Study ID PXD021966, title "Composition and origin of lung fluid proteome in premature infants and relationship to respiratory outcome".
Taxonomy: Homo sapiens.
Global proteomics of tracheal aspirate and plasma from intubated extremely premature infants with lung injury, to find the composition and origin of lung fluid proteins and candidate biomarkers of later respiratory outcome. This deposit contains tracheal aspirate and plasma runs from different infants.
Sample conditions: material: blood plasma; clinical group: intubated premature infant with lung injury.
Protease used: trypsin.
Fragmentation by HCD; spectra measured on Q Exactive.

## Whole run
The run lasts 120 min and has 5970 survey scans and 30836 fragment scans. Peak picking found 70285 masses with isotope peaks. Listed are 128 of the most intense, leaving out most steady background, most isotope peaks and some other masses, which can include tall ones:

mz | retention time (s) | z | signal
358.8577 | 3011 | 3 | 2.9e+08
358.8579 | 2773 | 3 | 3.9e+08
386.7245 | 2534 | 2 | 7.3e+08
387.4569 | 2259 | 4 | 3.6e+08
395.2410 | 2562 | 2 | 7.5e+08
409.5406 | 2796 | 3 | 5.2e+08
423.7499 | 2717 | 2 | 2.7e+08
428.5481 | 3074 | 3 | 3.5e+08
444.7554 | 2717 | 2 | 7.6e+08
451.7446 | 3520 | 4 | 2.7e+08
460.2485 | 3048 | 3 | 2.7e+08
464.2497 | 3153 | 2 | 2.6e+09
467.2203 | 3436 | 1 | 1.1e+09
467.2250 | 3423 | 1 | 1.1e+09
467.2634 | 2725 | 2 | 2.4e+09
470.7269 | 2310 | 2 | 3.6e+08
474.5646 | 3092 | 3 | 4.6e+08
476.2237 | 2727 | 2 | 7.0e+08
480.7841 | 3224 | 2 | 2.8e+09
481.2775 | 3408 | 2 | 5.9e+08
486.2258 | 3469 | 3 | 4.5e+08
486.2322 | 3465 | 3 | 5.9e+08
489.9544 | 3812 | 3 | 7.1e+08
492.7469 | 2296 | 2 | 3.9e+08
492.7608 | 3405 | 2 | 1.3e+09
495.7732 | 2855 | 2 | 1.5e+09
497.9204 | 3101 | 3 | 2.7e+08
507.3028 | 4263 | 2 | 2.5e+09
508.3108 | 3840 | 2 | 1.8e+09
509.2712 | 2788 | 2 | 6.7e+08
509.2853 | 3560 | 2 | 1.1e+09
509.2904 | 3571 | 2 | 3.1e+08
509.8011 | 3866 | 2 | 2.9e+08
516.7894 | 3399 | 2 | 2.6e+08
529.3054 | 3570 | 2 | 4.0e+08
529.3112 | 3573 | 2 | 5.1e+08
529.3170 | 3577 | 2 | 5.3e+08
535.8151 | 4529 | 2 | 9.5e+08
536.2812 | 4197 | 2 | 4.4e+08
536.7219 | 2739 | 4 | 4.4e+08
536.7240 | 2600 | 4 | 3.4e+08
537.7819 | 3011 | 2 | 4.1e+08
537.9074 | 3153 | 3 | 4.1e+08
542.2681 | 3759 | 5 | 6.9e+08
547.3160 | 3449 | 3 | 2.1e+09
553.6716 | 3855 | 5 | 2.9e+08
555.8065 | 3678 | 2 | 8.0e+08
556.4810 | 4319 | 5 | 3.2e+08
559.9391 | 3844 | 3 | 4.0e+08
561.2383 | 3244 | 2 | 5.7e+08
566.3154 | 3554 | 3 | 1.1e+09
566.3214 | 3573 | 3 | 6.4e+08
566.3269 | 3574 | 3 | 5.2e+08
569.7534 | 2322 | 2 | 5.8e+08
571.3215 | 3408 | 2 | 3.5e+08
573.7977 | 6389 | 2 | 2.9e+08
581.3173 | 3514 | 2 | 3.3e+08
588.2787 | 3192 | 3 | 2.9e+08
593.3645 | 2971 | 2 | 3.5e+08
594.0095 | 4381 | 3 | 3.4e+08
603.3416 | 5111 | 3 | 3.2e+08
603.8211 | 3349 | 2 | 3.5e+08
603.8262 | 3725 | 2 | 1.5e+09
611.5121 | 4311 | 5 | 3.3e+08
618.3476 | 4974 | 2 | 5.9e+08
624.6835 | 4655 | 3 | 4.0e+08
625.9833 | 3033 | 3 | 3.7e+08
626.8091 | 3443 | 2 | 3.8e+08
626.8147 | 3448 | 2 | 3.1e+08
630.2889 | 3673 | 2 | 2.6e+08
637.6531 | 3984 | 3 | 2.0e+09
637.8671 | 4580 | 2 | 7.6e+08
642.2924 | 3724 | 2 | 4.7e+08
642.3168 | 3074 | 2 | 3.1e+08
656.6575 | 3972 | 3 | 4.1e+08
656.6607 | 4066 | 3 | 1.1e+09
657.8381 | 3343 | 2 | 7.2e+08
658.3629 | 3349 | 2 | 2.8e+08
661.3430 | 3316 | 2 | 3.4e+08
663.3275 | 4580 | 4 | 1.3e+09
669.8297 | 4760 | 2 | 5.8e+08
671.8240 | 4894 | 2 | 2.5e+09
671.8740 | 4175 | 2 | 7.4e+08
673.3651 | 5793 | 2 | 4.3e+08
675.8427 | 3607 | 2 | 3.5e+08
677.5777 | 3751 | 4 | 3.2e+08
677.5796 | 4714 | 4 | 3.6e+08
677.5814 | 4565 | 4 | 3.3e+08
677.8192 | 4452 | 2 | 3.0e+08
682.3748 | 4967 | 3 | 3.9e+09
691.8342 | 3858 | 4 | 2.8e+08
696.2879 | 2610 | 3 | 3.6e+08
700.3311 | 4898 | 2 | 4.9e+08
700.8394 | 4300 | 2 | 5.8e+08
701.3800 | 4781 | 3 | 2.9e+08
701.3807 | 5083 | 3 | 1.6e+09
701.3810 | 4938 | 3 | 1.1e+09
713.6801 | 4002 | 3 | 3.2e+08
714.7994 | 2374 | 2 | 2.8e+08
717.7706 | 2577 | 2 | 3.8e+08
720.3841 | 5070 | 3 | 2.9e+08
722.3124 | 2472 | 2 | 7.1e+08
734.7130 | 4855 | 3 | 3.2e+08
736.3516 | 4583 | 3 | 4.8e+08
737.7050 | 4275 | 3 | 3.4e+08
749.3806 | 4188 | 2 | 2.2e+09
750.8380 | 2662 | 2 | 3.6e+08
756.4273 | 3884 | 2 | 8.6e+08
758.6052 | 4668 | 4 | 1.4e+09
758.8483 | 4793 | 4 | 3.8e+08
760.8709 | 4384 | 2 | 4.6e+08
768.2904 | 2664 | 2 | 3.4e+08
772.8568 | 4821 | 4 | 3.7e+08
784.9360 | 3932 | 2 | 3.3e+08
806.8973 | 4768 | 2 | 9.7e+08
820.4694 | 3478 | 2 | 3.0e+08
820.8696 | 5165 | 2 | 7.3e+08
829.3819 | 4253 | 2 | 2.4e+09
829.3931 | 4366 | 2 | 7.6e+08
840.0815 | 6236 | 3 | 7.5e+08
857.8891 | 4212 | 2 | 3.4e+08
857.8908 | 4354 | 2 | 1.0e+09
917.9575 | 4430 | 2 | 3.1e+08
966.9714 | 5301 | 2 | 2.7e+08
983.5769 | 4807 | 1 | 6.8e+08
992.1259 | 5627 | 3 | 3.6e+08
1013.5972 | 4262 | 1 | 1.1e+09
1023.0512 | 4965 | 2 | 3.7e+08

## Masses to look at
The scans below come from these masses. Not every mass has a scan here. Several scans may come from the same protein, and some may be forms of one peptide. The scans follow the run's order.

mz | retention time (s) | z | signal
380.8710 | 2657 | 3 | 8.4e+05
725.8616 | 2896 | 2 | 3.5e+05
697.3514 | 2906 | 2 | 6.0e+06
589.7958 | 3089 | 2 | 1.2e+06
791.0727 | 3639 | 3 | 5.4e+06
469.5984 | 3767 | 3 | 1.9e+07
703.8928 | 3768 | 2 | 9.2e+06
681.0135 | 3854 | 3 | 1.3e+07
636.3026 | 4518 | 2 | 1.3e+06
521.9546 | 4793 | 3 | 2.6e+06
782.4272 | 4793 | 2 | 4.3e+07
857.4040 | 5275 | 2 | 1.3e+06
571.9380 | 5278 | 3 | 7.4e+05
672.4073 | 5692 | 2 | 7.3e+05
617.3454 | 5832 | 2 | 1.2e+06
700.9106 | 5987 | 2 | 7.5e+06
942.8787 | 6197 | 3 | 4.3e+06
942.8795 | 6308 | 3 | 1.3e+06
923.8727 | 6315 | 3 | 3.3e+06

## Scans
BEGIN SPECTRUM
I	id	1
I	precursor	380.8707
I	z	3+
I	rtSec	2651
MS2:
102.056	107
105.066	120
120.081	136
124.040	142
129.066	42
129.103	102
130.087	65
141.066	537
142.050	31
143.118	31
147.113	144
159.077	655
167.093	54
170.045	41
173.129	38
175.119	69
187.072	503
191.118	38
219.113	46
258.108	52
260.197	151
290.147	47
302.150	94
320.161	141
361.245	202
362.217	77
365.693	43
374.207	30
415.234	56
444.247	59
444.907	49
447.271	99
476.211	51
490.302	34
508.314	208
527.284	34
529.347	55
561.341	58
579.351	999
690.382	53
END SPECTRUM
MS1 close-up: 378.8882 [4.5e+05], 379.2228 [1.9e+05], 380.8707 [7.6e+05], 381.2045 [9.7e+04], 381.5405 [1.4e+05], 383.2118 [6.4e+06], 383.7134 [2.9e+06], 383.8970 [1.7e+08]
Candidates, best first:
* SC[Carbamidomethyl]GLH[Carbamidomethyl]QLLR [0.40]
Source protein: Complement C4-B (C4B, P0C0L5) (or a close relative), if the peptide is right
Peak annotations: y1 at 175.119, y4 at 529.347, y5 2+ at 362.217, y7 2+ at 447.271, y8 2+ at 527.284

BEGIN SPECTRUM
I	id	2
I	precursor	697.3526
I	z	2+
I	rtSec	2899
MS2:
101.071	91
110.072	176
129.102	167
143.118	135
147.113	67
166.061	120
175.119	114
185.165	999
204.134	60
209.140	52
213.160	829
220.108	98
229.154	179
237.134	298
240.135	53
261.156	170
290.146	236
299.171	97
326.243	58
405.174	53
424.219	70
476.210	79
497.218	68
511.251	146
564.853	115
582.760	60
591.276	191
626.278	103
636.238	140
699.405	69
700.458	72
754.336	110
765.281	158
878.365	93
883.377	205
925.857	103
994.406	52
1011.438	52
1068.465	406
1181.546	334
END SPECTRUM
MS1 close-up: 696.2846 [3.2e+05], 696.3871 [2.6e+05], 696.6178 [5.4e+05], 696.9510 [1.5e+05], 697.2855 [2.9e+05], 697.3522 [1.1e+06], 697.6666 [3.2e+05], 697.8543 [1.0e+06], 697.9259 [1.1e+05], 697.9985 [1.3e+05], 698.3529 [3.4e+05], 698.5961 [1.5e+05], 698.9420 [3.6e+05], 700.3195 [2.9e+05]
Candidates, best first:
* IVLGQEQDSYGGK [0.99]
Source protein: Serum amyloid P-component (APCS, P02743)
Peak annotations: y1 at 147.113, y2 at 204.134, y3 at 261.156, y4 at 424.219, y5 at 511.251, y6 at 626.278, y7 at 754.336, y8 at 883.377, y9 at 1011.438, y10 at 1068.465, y11 at 1181.546, y11 2+ at 591.276, b2 at 213.160, b3 at 326.243, y1-H2O at 129.102, y9-NH3 at 994.406, y9-H2O 2+ at 497.218, y11-NH3 2+ at 582.760, a2 at 185.165, int. LGQ at 299.171, Imm-Q at 101.071
Probably mixed in: VHTEC[Carbamidomethyl]C[Carbamidomethyl]HGDLLEC[Carbamidomethyl]ADDR [z=3] - y1 at 175.119, b2 at 237.134, y2 at 290.146, y3 at 405.174, y4 at 476.210, y5 at 636.238, y6 at 765.281, y7 at 878.365

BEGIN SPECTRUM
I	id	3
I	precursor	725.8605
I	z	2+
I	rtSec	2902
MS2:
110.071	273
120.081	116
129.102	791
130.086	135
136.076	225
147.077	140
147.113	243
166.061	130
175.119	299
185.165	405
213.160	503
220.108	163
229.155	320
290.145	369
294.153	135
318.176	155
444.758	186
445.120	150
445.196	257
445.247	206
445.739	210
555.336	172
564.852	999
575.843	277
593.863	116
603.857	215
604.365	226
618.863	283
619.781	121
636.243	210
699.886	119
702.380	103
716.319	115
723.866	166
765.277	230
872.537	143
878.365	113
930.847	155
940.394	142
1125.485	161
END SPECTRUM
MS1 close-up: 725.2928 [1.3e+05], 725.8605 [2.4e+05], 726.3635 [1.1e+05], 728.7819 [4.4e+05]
Candidates, best first: not identified

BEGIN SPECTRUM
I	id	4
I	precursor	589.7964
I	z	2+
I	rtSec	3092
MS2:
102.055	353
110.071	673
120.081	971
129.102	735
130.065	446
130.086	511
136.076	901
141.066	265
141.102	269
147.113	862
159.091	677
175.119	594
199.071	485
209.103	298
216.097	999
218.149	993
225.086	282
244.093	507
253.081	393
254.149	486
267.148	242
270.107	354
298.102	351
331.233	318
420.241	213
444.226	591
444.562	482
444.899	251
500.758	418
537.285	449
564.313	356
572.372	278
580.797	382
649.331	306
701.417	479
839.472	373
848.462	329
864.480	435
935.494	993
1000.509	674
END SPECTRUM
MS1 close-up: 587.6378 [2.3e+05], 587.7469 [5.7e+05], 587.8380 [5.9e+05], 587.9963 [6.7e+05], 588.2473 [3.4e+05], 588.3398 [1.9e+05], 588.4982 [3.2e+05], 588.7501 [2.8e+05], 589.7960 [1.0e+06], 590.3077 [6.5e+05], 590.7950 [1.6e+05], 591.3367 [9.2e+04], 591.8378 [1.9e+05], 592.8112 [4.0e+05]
Candidates, best first:
* [Carbamidomethyl]-GESGGAVFLER [0.30]
* GE[Carbamidomethyl]SGGAVFLER [0.10]
Source protein: Complement C2 (C2, P06681), if the peptide is right
Peak annotations, assuming the first: y1 at 175.119, y4 at 564.313, y8 at 848.462, y9 at 935.494, b2 at 244.093, a2 at 216.097, Imm-E at 102.055, Imm-F at 120.081

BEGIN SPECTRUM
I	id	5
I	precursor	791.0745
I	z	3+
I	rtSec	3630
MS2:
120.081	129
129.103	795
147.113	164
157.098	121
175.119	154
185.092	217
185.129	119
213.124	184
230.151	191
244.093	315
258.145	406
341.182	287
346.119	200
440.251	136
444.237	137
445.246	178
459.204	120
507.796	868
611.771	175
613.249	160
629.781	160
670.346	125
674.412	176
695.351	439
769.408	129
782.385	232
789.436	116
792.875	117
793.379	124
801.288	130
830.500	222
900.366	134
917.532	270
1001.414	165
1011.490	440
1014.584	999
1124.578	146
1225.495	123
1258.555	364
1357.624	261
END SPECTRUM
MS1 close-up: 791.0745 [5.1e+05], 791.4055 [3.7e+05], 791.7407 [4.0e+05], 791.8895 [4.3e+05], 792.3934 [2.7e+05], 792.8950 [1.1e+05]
Candidates, best first:
* [Carbamidomethyl]-VTTVASHTSDSDVPSGVTEVVVK [0.35]
Source protein: Clusterin (CLU, P10909), if the peptide is right
Peak annotations: y1 at 147.113, y6 at 674.412, y8 at 830.500, y9 at 917.532, y10 at 1014.584, y10 2+ at 507.796, b1 at 157.098, b2 at 258.145, b12 at 1258.555, b12 2+ at 629.781, b13 at 1357.624, b3-H2O at 341.182, b4-H2O at 440.251, a1 at 129.103, a2 at 230.151, int. PS at 185.092

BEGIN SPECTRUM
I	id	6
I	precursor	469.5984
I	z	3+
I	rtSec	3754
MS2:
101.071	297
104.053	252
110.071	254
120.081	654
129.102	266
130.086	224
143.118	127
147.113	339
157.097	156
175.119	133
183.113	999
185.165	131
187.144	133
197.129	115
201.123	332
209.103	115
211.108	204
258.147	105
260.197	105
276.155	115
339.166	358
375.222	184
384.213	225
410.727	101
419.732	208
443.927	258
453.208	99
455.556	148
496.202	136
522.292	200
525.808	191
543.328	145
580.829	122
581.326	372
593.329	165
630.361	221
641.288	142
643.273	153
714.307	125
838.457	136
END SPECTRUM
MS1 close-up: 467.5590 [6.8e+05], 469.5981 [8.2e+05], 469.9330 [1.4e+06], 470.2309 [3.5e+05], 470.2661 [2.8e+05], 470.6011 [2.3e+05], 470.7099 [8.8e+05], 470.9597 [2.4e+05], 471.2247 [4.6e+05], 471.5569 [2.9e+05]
Candidates, best first:
* EVQLVAHSPWLK [0.99]
Source protein: Complement C4-B (C4B, P0C0L5) (or a close relative)
Peak annotations: y1 at 147.113, y2 at 260.197, y4 at 543.328, y5 at 630.361, y6 2+ at 384.213, y7 at 838.457, y7 2+ at 419.732, y9 2+ at 525.808, y1-H2O at 129.102, y1-NH3 at 130.086, y7-H2O 2+ at 410.727, y10-H2O 2+ at 580.829, y10-NH3 2+ at 581.326, b2-H2O at 211.108, b3-H2O at 339.166, a2 at 201.123, int. AH at 209.103, Imm-Q at 101.071, Imm-H at 110.071

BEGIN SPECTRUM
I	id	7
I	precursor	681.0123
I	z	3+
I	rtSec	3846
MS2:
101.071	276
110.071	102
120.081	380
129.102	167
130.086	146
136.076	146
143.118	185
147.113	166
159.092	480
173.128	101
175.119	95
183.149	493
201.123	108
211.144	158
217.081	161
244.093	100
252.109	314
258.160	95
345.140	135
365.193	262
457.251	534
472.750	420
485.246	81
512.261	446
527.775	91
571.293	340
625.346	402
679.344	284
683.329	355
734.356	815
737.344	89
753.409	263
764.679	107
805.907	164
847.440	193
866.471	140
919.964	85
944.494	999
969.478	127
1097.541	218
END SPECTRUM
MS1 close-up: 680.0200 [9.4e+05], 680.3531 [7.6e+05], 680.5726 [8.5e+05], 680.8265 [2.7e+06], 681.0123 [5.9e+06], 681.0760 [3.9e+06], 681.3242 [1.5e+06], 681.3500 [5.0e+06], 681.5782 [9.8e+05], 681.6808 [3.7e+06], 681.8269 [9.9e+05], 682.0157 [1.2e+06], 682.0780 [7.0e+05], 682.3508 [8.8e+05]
Candidates, best first:
* [Carbamidomethyl]-GHLFLQTDQPIYNPGQR [0.35]
* GH[Carbamidomethyl]LFLQTDQPIYNPGQR [0.35]
Source protein: Complement C4-B (C4B, P0C0L5) (or a close relative), if the peptide is right
Peak annotations, assuming the first: y1 at 175.119, y4 at 457.251, y5 at 571.293, y6 at 734.356, y7 at 847.440, y8 at 944.494, y8 2+ at 472.750, b2 at 252.109, b3 at 365.193, b4 at 512.261, b5 at 625.346, b6 at 753.409, b8 at 969.478, b8 2+ at 485.246, b9 at 1097.541, int. PI-CO at 183.149, int. PI at 211.144, int. TD at 217.081, int. DQ at 244.093, int. QTD at 345.140, Imm-Q at 101.071, Imm-H at 110.071, Imm-F at 120.081, Imm-Y at 136.076

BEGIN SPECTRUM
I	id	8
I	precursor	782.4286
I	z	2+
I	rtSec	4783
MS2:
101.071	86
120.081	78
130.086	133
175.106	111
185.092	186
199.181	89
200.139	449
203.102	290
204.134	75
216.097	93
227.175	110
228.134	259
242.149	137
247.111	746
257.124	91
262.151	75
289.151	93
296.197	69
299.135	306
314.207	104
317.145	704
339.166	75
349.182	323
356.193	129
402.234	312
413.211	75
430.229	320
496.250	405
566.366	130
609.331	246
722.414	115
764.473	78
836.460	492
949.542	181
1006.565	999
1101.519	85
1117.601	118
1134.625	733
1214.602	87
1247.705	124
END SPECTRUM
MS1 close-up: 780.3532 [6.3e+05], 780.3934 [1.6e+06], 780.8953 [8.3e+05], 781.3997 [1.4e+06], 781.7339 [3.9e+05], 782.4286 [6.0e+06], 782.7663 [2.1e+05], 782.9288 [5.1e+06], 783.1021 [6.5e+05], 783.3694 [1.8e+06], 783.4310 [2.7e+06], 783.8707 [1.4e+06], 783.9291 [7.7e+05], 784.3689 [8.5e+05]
Candidates, best first:
* TTNIQGINLLFSSR [0.99]
Source protein: Complement C4-B (C4B, P0C0L5) (or a close relative)
Peak annotations: y2 at 262.151, y3 at 349.182, y4 at 496.250, y5 at 609.331, y6 at 722.414, y7 at 836.460, y8 at 949.542, y9 at 1006.565, y10 at 1134.625, y11 at 1247.705, b2 at 203.102, b3 at 317.145, b4 at 430.229, y10-NH3 at 1117.601, b2-H2O at 185.092, b3-H2O at 299.135, a2 at 175.106, a3 at 289.151, a4 at 402.234, int. LL-CO at 199.181, int. NI-CO at 200.139, int. TN at 216.097, int. LL at 227.175, int. NI at 228.134, int. IQ at 242.149, int. NIQ at 356.193, int. NIQG at 413.211, Imm-Q at 101.071, Imm-F at 120.081

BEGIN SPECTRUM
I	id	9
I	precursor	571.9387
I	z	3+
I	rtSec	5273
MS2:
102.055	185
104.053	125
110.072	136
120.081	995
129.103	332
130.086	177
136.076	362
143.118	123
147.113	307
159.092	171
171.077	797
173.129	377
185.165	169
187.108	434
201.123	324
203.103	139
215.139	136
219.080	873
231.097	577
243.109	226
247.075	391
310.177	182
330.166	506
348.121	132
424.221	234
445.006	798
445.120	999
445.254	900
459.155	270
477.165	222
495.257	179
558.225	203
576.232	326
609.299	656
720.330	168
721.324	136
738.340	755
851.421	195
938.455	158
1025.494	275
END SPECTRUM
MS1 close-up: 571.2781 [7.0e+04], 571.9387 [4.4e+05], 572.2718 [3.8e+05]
Candidates, best first:
* DMTEVISSLENANYK [0.99]
Source protein: Complement C2 (C2, P06681)
Peak annotations: y1 at 147.113, y2 at 310.177, y3 at 424.221, y4 at 495.257, y5 at 609.299, y6 at 738.340, y7 at 851.421, y8 at 938.455, y9 at 1025.494, b2 at 247.075, b3 at 348.121, b4 at 477.165, b5 at 576.232, y1-H2O at 129.103, y1-NH3 at 130.086, y6-H2O at 720.330, y6-NH3 at 721.324, b4-H2O at 459.155, b5-H2O at 558.225, a2 at 219.080, int. IS-CO at 173.129, int. IS at 201.123, int. TE-CO at 203.103, int. TE at 231.097, int. TEV at 330.166, Imm-E at 102.055, Imm-M at 104.053, Imm-Y at 136.076

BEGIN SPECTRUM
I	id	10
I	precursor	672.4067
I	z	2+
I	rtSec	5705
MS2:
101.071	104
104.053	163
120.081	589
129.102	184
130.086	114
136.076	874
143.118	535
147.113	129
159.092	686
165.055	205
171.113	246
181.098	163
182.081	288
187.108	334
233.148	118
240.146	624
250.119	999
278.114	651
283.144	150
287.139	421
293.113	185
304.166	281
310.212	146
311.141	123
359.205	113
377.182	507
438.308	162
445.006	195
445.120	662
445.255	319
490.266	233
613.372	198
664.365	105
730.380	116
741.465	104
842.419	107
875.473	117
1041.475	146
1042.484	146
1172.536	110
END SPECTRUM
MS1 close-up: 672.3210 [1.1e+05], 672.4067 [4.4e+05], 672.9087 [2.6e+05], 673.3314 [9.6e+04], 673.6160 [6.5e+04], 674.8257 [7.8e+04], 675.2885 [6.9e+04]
Candidates, best first:
* [Carbamidomethyl]-GYVIIKPLVWV [0.75]
Source protein: Serum amyloid P-component (APCS, P02743), if the peptide is right
Peak annotations: y2 at 304.166, y5 at 613.372, y6 at 741.465, b2 at 278.114, b3 at 377.182, b4 at 490.266, a2 at 250.119, int. PLV at 310.212, int. KPLV at 438.308, Imm-Y at 136.076, Imm-W at 159.092

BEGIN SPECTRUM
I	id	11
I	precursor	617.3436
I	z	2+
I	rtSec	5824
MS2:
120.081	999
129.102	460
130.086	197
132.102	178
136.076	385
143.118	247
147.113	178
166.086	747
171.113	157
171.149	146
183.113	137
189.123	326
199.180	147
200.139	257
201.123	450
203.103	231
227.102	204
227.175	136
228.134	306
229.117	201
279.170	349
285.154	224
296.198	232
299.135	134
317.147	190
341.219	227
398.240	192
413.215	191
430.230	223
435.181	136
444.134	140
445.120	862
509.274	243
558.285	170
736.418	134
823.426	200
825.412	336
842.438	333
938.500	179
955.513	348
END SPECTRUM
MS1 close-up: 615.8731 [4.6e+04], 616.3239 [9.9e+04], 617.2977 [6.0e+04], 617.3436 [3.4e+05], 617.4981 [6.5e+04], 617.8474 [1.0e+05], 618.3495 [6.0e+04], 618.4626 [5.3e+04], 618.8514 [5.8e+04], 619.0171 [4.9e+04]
Relative to scan 8, the neutral mass is about 330.17 Da lighter. The peaks in common include scan 8's b2, b3 and b4. Shifted by that mass: scan 8's y4 to 166.086 (y1 here).
Candidates, best first:
* TTNIQGINLLF [0.99]
Source protein: Complement C4-B (C4B, P0C0L5) (or a close relative)
Peak annotations: y1 at 166.086, y2 at 279.170, b2 at 203.103, b3 at 317.147, b4 at 430.230, b5 at 558.285, b8 at 842.438, b9 at 955.513, b3-H2O at 299.135, b8-NH3 at 825.412, b9-NH3 at 938.500, int. GIN at 285.154, int. INL at 341.219, int. GINL at 398.240, int. NIQG at 413.215, Imm-F at 120.081

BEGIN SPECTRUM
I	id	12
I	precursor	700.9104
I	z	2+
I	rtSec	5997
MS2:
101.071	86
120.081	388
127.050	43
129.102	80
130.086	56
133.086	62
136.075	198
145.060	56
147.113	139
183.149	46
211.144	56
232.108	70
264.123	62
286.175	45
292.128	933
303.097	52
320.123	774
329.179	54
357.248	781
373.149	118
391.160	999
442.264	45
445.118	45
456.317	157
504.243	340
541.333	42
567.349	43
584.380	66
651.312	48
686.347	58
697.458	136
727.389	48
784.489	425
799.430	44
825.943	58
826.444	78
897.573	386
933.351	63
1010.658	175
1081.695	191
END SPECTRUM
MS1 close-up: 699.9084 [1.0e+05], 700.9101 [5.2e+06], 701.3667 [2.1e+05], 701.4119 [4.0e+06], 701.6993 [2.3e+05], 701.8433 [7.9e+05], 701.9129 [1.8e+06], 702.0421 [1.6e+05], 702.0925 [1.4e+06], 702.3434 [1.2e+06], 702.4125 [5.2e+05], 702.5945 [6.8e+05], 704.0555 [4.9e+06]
Candidates, best first:
* [Carbamidomethyl]-DFALLSLQVPLK [0.45]
* D[Carbamidomethyl]FALLSLQVPLK [0.25]
Source protein: Complement C4-B (C4B, P0C0L5) (or a close relative), if the peptide is right
Peak annotations, assuming the first: y1 at 147.113, y3 at 357.248, y4 at 456.317, y5 at 584.380, y6 at 697.458, y7 at 784.489, y8 at 897.573, y9 at 1010.658, y10 at 1081.695, b2 at 320.123, b3 at 391.160, b4 at 504.243, y1-H2O at 129.102, y1-NH3 at 130.086, y5-NH3 at 567.349, b3-H2O at 373.149, b6-H2O at 686.347, b7-H2O at 799.430, a1 at 145.060, a2 at 292.128, int. PL-CO at 183.149, int. PL at 211.144, int. SLQ at 329.179, int. LSLQ at 442.264, Imm-Q at 101.071, Imm-F at 120.081

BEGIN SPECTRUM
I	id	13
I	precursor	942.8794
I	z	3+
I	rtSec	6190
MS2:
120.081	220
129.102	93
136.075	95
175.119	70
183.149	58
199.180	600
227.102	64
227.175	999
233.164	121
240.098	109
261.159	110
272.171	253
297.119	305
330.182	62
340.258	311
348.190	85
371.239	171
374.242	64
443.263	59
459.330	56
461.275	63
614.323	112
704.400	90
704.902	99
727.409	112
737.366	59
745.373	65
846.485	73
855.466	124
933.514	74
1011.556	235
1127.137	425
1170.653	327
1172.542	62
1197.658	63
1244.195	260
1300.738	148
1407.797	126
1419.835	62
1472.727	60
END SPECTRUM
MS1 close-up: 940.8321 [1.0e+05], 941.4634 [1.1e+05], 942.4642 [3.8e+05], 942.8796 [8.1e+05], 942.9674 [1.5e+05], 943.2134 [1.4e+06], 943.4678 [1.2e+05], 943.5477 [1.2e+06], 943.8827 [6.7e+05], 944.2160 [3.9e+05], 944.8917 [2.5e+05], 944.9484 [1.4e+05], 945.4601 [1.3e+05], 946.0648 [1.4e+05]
Candidates, best first:
* LLLFSPSVVH[Carbamidomethyl]LGVPLSVGVQLQDVPR [0.65]
Source protein: Complement C4-B (C4B, P0C0L5) (or a close relative), if the peptide is right
Peak annotations: y1 at 175.119, y2 at 272.171, y3 at 371.239, y5 at 614.323, y6 at 727.409, y7 at 855.466, y9 at 1011.556, y11 at 1197.658, y13 at 1407.797, y13 2+ at 704.400, y21 2+ at 1127.137, y22 2+ at 1170.653, y23 2+ at 1244.195, y24 2+ at 1300.738, b2 at 227.175, b3 at 340.258, b13 at 1419.835, a2 at 199.180, int. LF-CO at 233.164, int. LF at 261.159, int. LFS-H2O at 330.182, int. LFS at 348.190, int. LLF at 374.242, int. LLFS at 461.275, Imm-F at 120.081, y13 2+ 13C at 704.902

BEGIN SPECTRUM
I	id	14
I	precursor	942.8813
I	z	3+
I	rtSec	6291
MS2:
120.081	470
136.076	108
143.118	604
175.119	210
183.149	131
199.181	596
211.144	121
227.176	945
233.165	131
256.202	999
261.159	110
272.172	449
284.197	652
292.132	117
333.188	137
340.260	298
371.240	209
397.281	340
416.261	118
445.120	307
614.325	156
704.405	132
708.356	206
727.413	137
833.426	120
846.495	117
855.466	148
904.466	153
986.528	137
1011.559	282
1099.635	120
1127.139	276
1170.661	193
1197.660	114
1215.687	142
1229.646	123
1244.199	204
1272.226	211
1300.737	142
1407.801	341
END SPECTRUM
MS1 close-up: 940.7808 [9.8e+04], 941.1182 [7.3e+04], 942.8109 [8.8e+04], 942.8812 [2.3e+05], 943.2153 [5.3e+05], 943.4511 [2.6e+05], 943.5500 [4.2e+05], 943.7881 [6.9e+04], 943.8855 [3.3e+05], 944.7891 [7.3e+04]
Candidates, best first:
* LLLFSPSVVH[Carbamidomethyl]LGVPLSVGVQLQDVPR [0.65]
Source protein: Complement C4-B (C4B, P0C0L5) (or a close relative), if the peptide is right
Peak annotations: y1 at 175.119, y2 at 272.172, y3 at 371.240, y5 at 614.325, y6 at 727.413, y7 at 855.466, y9 at 1011.559, y11 at 1197.660, y13 at 1407.801, y13 2+ at 704.405, y21 2+ at 1127.139, y22 2+ at 1170.661, y23 2+ at 1244.199, y24 2+ at 1300.737, b2 at 227.176, b3 at 340.260, a2 at 199.181, int. PL-CO at 183.149, int. PL at 211.144, int. LF-CO at 233.165, int. LF at 261.159, Imm-F at 120.081

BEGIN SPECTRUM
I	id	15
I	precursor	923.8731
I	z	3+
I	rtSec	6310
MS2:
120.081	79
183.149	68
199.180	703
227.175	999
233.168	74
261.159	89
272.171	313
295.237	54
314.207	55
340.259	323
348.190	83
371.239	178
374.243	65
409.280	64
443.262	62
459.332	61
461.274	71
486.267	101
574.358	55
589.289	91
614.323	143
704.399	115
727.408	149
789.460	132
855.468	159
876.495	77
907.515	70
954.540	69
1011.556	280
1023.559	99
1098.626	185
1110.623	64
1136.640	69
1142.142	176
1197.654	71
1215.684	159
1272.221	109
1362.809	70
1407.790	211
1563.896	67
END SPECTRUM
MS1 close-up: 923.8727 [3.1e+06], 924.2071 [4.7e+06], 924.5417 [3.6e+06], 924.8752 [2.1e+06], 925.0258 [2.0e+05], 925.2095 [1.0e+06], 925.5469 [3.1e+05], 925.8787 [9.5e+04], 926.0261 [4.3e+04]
Candidates, best first:
* LLLFSPSVVHLGVPLSVGVQLQDVPR [0.99]
Source protein: Complement C4-B (C4B, P0C0L5) (or a close relative)
Peak annotations: y2 at 272.171, y3 at 371.239, y4 at 486.267, y5 at 614.323, y6 at 727.408, y7 at 855.468, y8 at 954.540, y9 at 1011.556, y10 at 1110.623, y11 at 1197.654, y13 at 1407.790, y13 2+ at 704.399, y17 2+ at 907.515, y21 2+ at 1098.626, y22 2+ at 1142.142, y23 2+ at 1215.684, y24 2+ at 1272.221, b2 at 227.175, b3 at 340.259, b5 at 574.358, b13 at 1362.809, a2 at 199.180, int. LF at 261.159, int. LFS at 348.190, int. LLF at 374.243, int. LLFS at 461.274, Imm-F at 120.081

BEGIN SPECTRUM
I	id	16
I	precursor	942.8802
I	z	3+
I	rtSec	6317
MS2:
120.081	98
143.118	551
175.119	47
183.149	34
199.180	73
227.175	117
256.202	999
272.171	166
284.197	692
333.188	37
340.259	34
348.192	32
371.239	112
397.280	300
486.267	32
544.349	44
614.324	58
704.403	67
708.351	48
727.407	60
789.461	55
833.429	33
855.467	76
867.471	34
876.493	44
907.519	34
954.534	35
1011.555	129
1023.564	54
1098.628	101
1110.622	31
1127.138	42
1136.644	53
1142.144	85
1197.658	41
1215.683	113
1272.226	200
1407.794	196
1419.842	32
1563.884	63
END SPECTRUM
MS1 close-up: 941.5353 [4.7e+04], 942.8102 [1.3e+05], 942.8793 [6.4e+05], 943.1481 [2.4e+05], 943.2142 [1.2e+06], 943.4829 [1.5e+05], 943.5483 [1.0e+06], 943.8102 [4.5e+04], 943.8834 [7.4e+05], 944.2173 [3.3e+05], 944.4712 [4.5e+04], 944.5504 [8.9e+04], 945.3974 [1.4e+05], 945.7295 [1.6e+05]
Against scan 15, the neutral mass is about 57.02 Da heavier. Recurring here: that scan's y11, y13, y13 2+, y17 2+, y21 2+, y22 2+, y23 2+ and y24 2+. Shifted by that mass: scan 15's b2 to 284.197, b3 to 397.280, b13 to 1419.842.
Candidates, best first:
* [Carbamidomethyl]-LLLFSPSVVHLGVPLSVGVQLQDVPR [0.70]
Source protein: Complement C4-B (C4B, P0C0L5) (or a close relative), if the peptide is right
Peak annotations: y1 at 175.119, y2 at 272.171, y3 at 371.239, y4 at 486.267, y5 at 614.324, y6 at 727.407, y7 at 855.467, y8 at 954.534, y9 at 1011.555, y10 at 1110.622, y11 at 1197.658, y13 at 1407.794, y13 2+ at 704.403, y15 at 1563.884, y17 2+ at 907.519, y21 2+ at 1098.628, y22 2+ at 1142.144, y23 2+ at 1215.683, y24 2+ at 1272.226, b2 at 284.197, b3 at 397.280, b4 at 544.349, b13 at 1419.842, a1 at 143.118, a2 at 256.202, int. LL-CO at 199.180, int. LL at 227.175, int. LFS at 348.192, Imm-F at 120.081

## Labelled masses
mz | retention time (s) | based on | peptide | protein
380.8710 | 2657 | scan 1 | SC[Carbamidomethyl]GLH[Carbamidomethyl]QLLR (only a guess) | C4B (or a close relative), if the peptide is right
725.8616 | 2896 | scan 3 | no label | -
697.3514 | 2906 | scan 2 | IVLGQEQDSYGGK | APCS
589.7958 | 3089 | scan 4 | [Carbamidomethyl]-GESGGAVFLER (only a guess) | C2, if the peptide is right
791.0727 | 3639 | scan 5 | [Carbamidomethyl]-VTTVASHTSDSDVPSGVTEVVVK (only a guess) | CLU, if the peptide is right
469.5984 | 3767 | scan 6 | EVQLVAHSPWLK | C4B (or a close relative)
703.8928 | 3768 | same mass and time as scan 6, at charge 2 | EVQLVAHSPWLK | C4B (or a close relative)
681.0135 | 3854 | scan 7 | [Carbamidomethyl]-GHLFLQTDQPIYNPGQR (only a guess) | C4B (or a close relative), if the peptide is right
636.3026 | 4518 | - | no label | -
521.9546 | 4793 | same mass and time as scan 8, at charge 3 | TTNIQGINLLFSSR | C4B (or a close relative)
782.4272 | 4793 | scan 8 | TTNIQGINLLFSSR | C4B (or a close relative)
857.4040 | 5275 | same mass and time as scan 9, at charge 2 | DMTEVISSLENANYK | C2
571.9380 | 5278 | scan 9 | DMTEVISSLENANYK | C2
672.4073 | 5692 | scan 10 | [Carbamidomethyl]-GYVIIKPLVWV (uncertain) | APCS, if the peptide is right
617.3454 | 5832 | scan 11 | TTNIQGINLLF | C4B (or a close relative)
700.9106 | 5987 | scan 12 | [Carbamidomethyl]-DFALLSLQVPLK (only a guess) | C4B (or a close relative), if the peptide is right
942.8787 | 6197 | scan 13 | LLLFSPSVVH[Carbamidomethyl]LGVPLSVGVQLQDVPR (uncertain) | C4B (or a close relative), if the peptide is right
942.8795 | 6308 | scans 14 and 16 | [Carbamidomethyl]-LLLFSPSVVHLGVPLSVGVQLQDVPR (uncertain) | C4B (or a close relative), if the peptide is right
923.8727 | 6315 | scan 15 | LLLFSPSVVHLGVPLSVGVQLQDVPR | C4B (or a close relative)

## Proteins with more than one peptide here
- Scans 6, 8, 11 and 15: 4 peptides of Complement C4-B (C4B, P0C0L5). These scans cover residues 23-48, 107-118 and 124-137 of its 1744 residues. Each could also come from a close relative. Scans 1, 7, 12, 13, 14 and 16 may belong here too.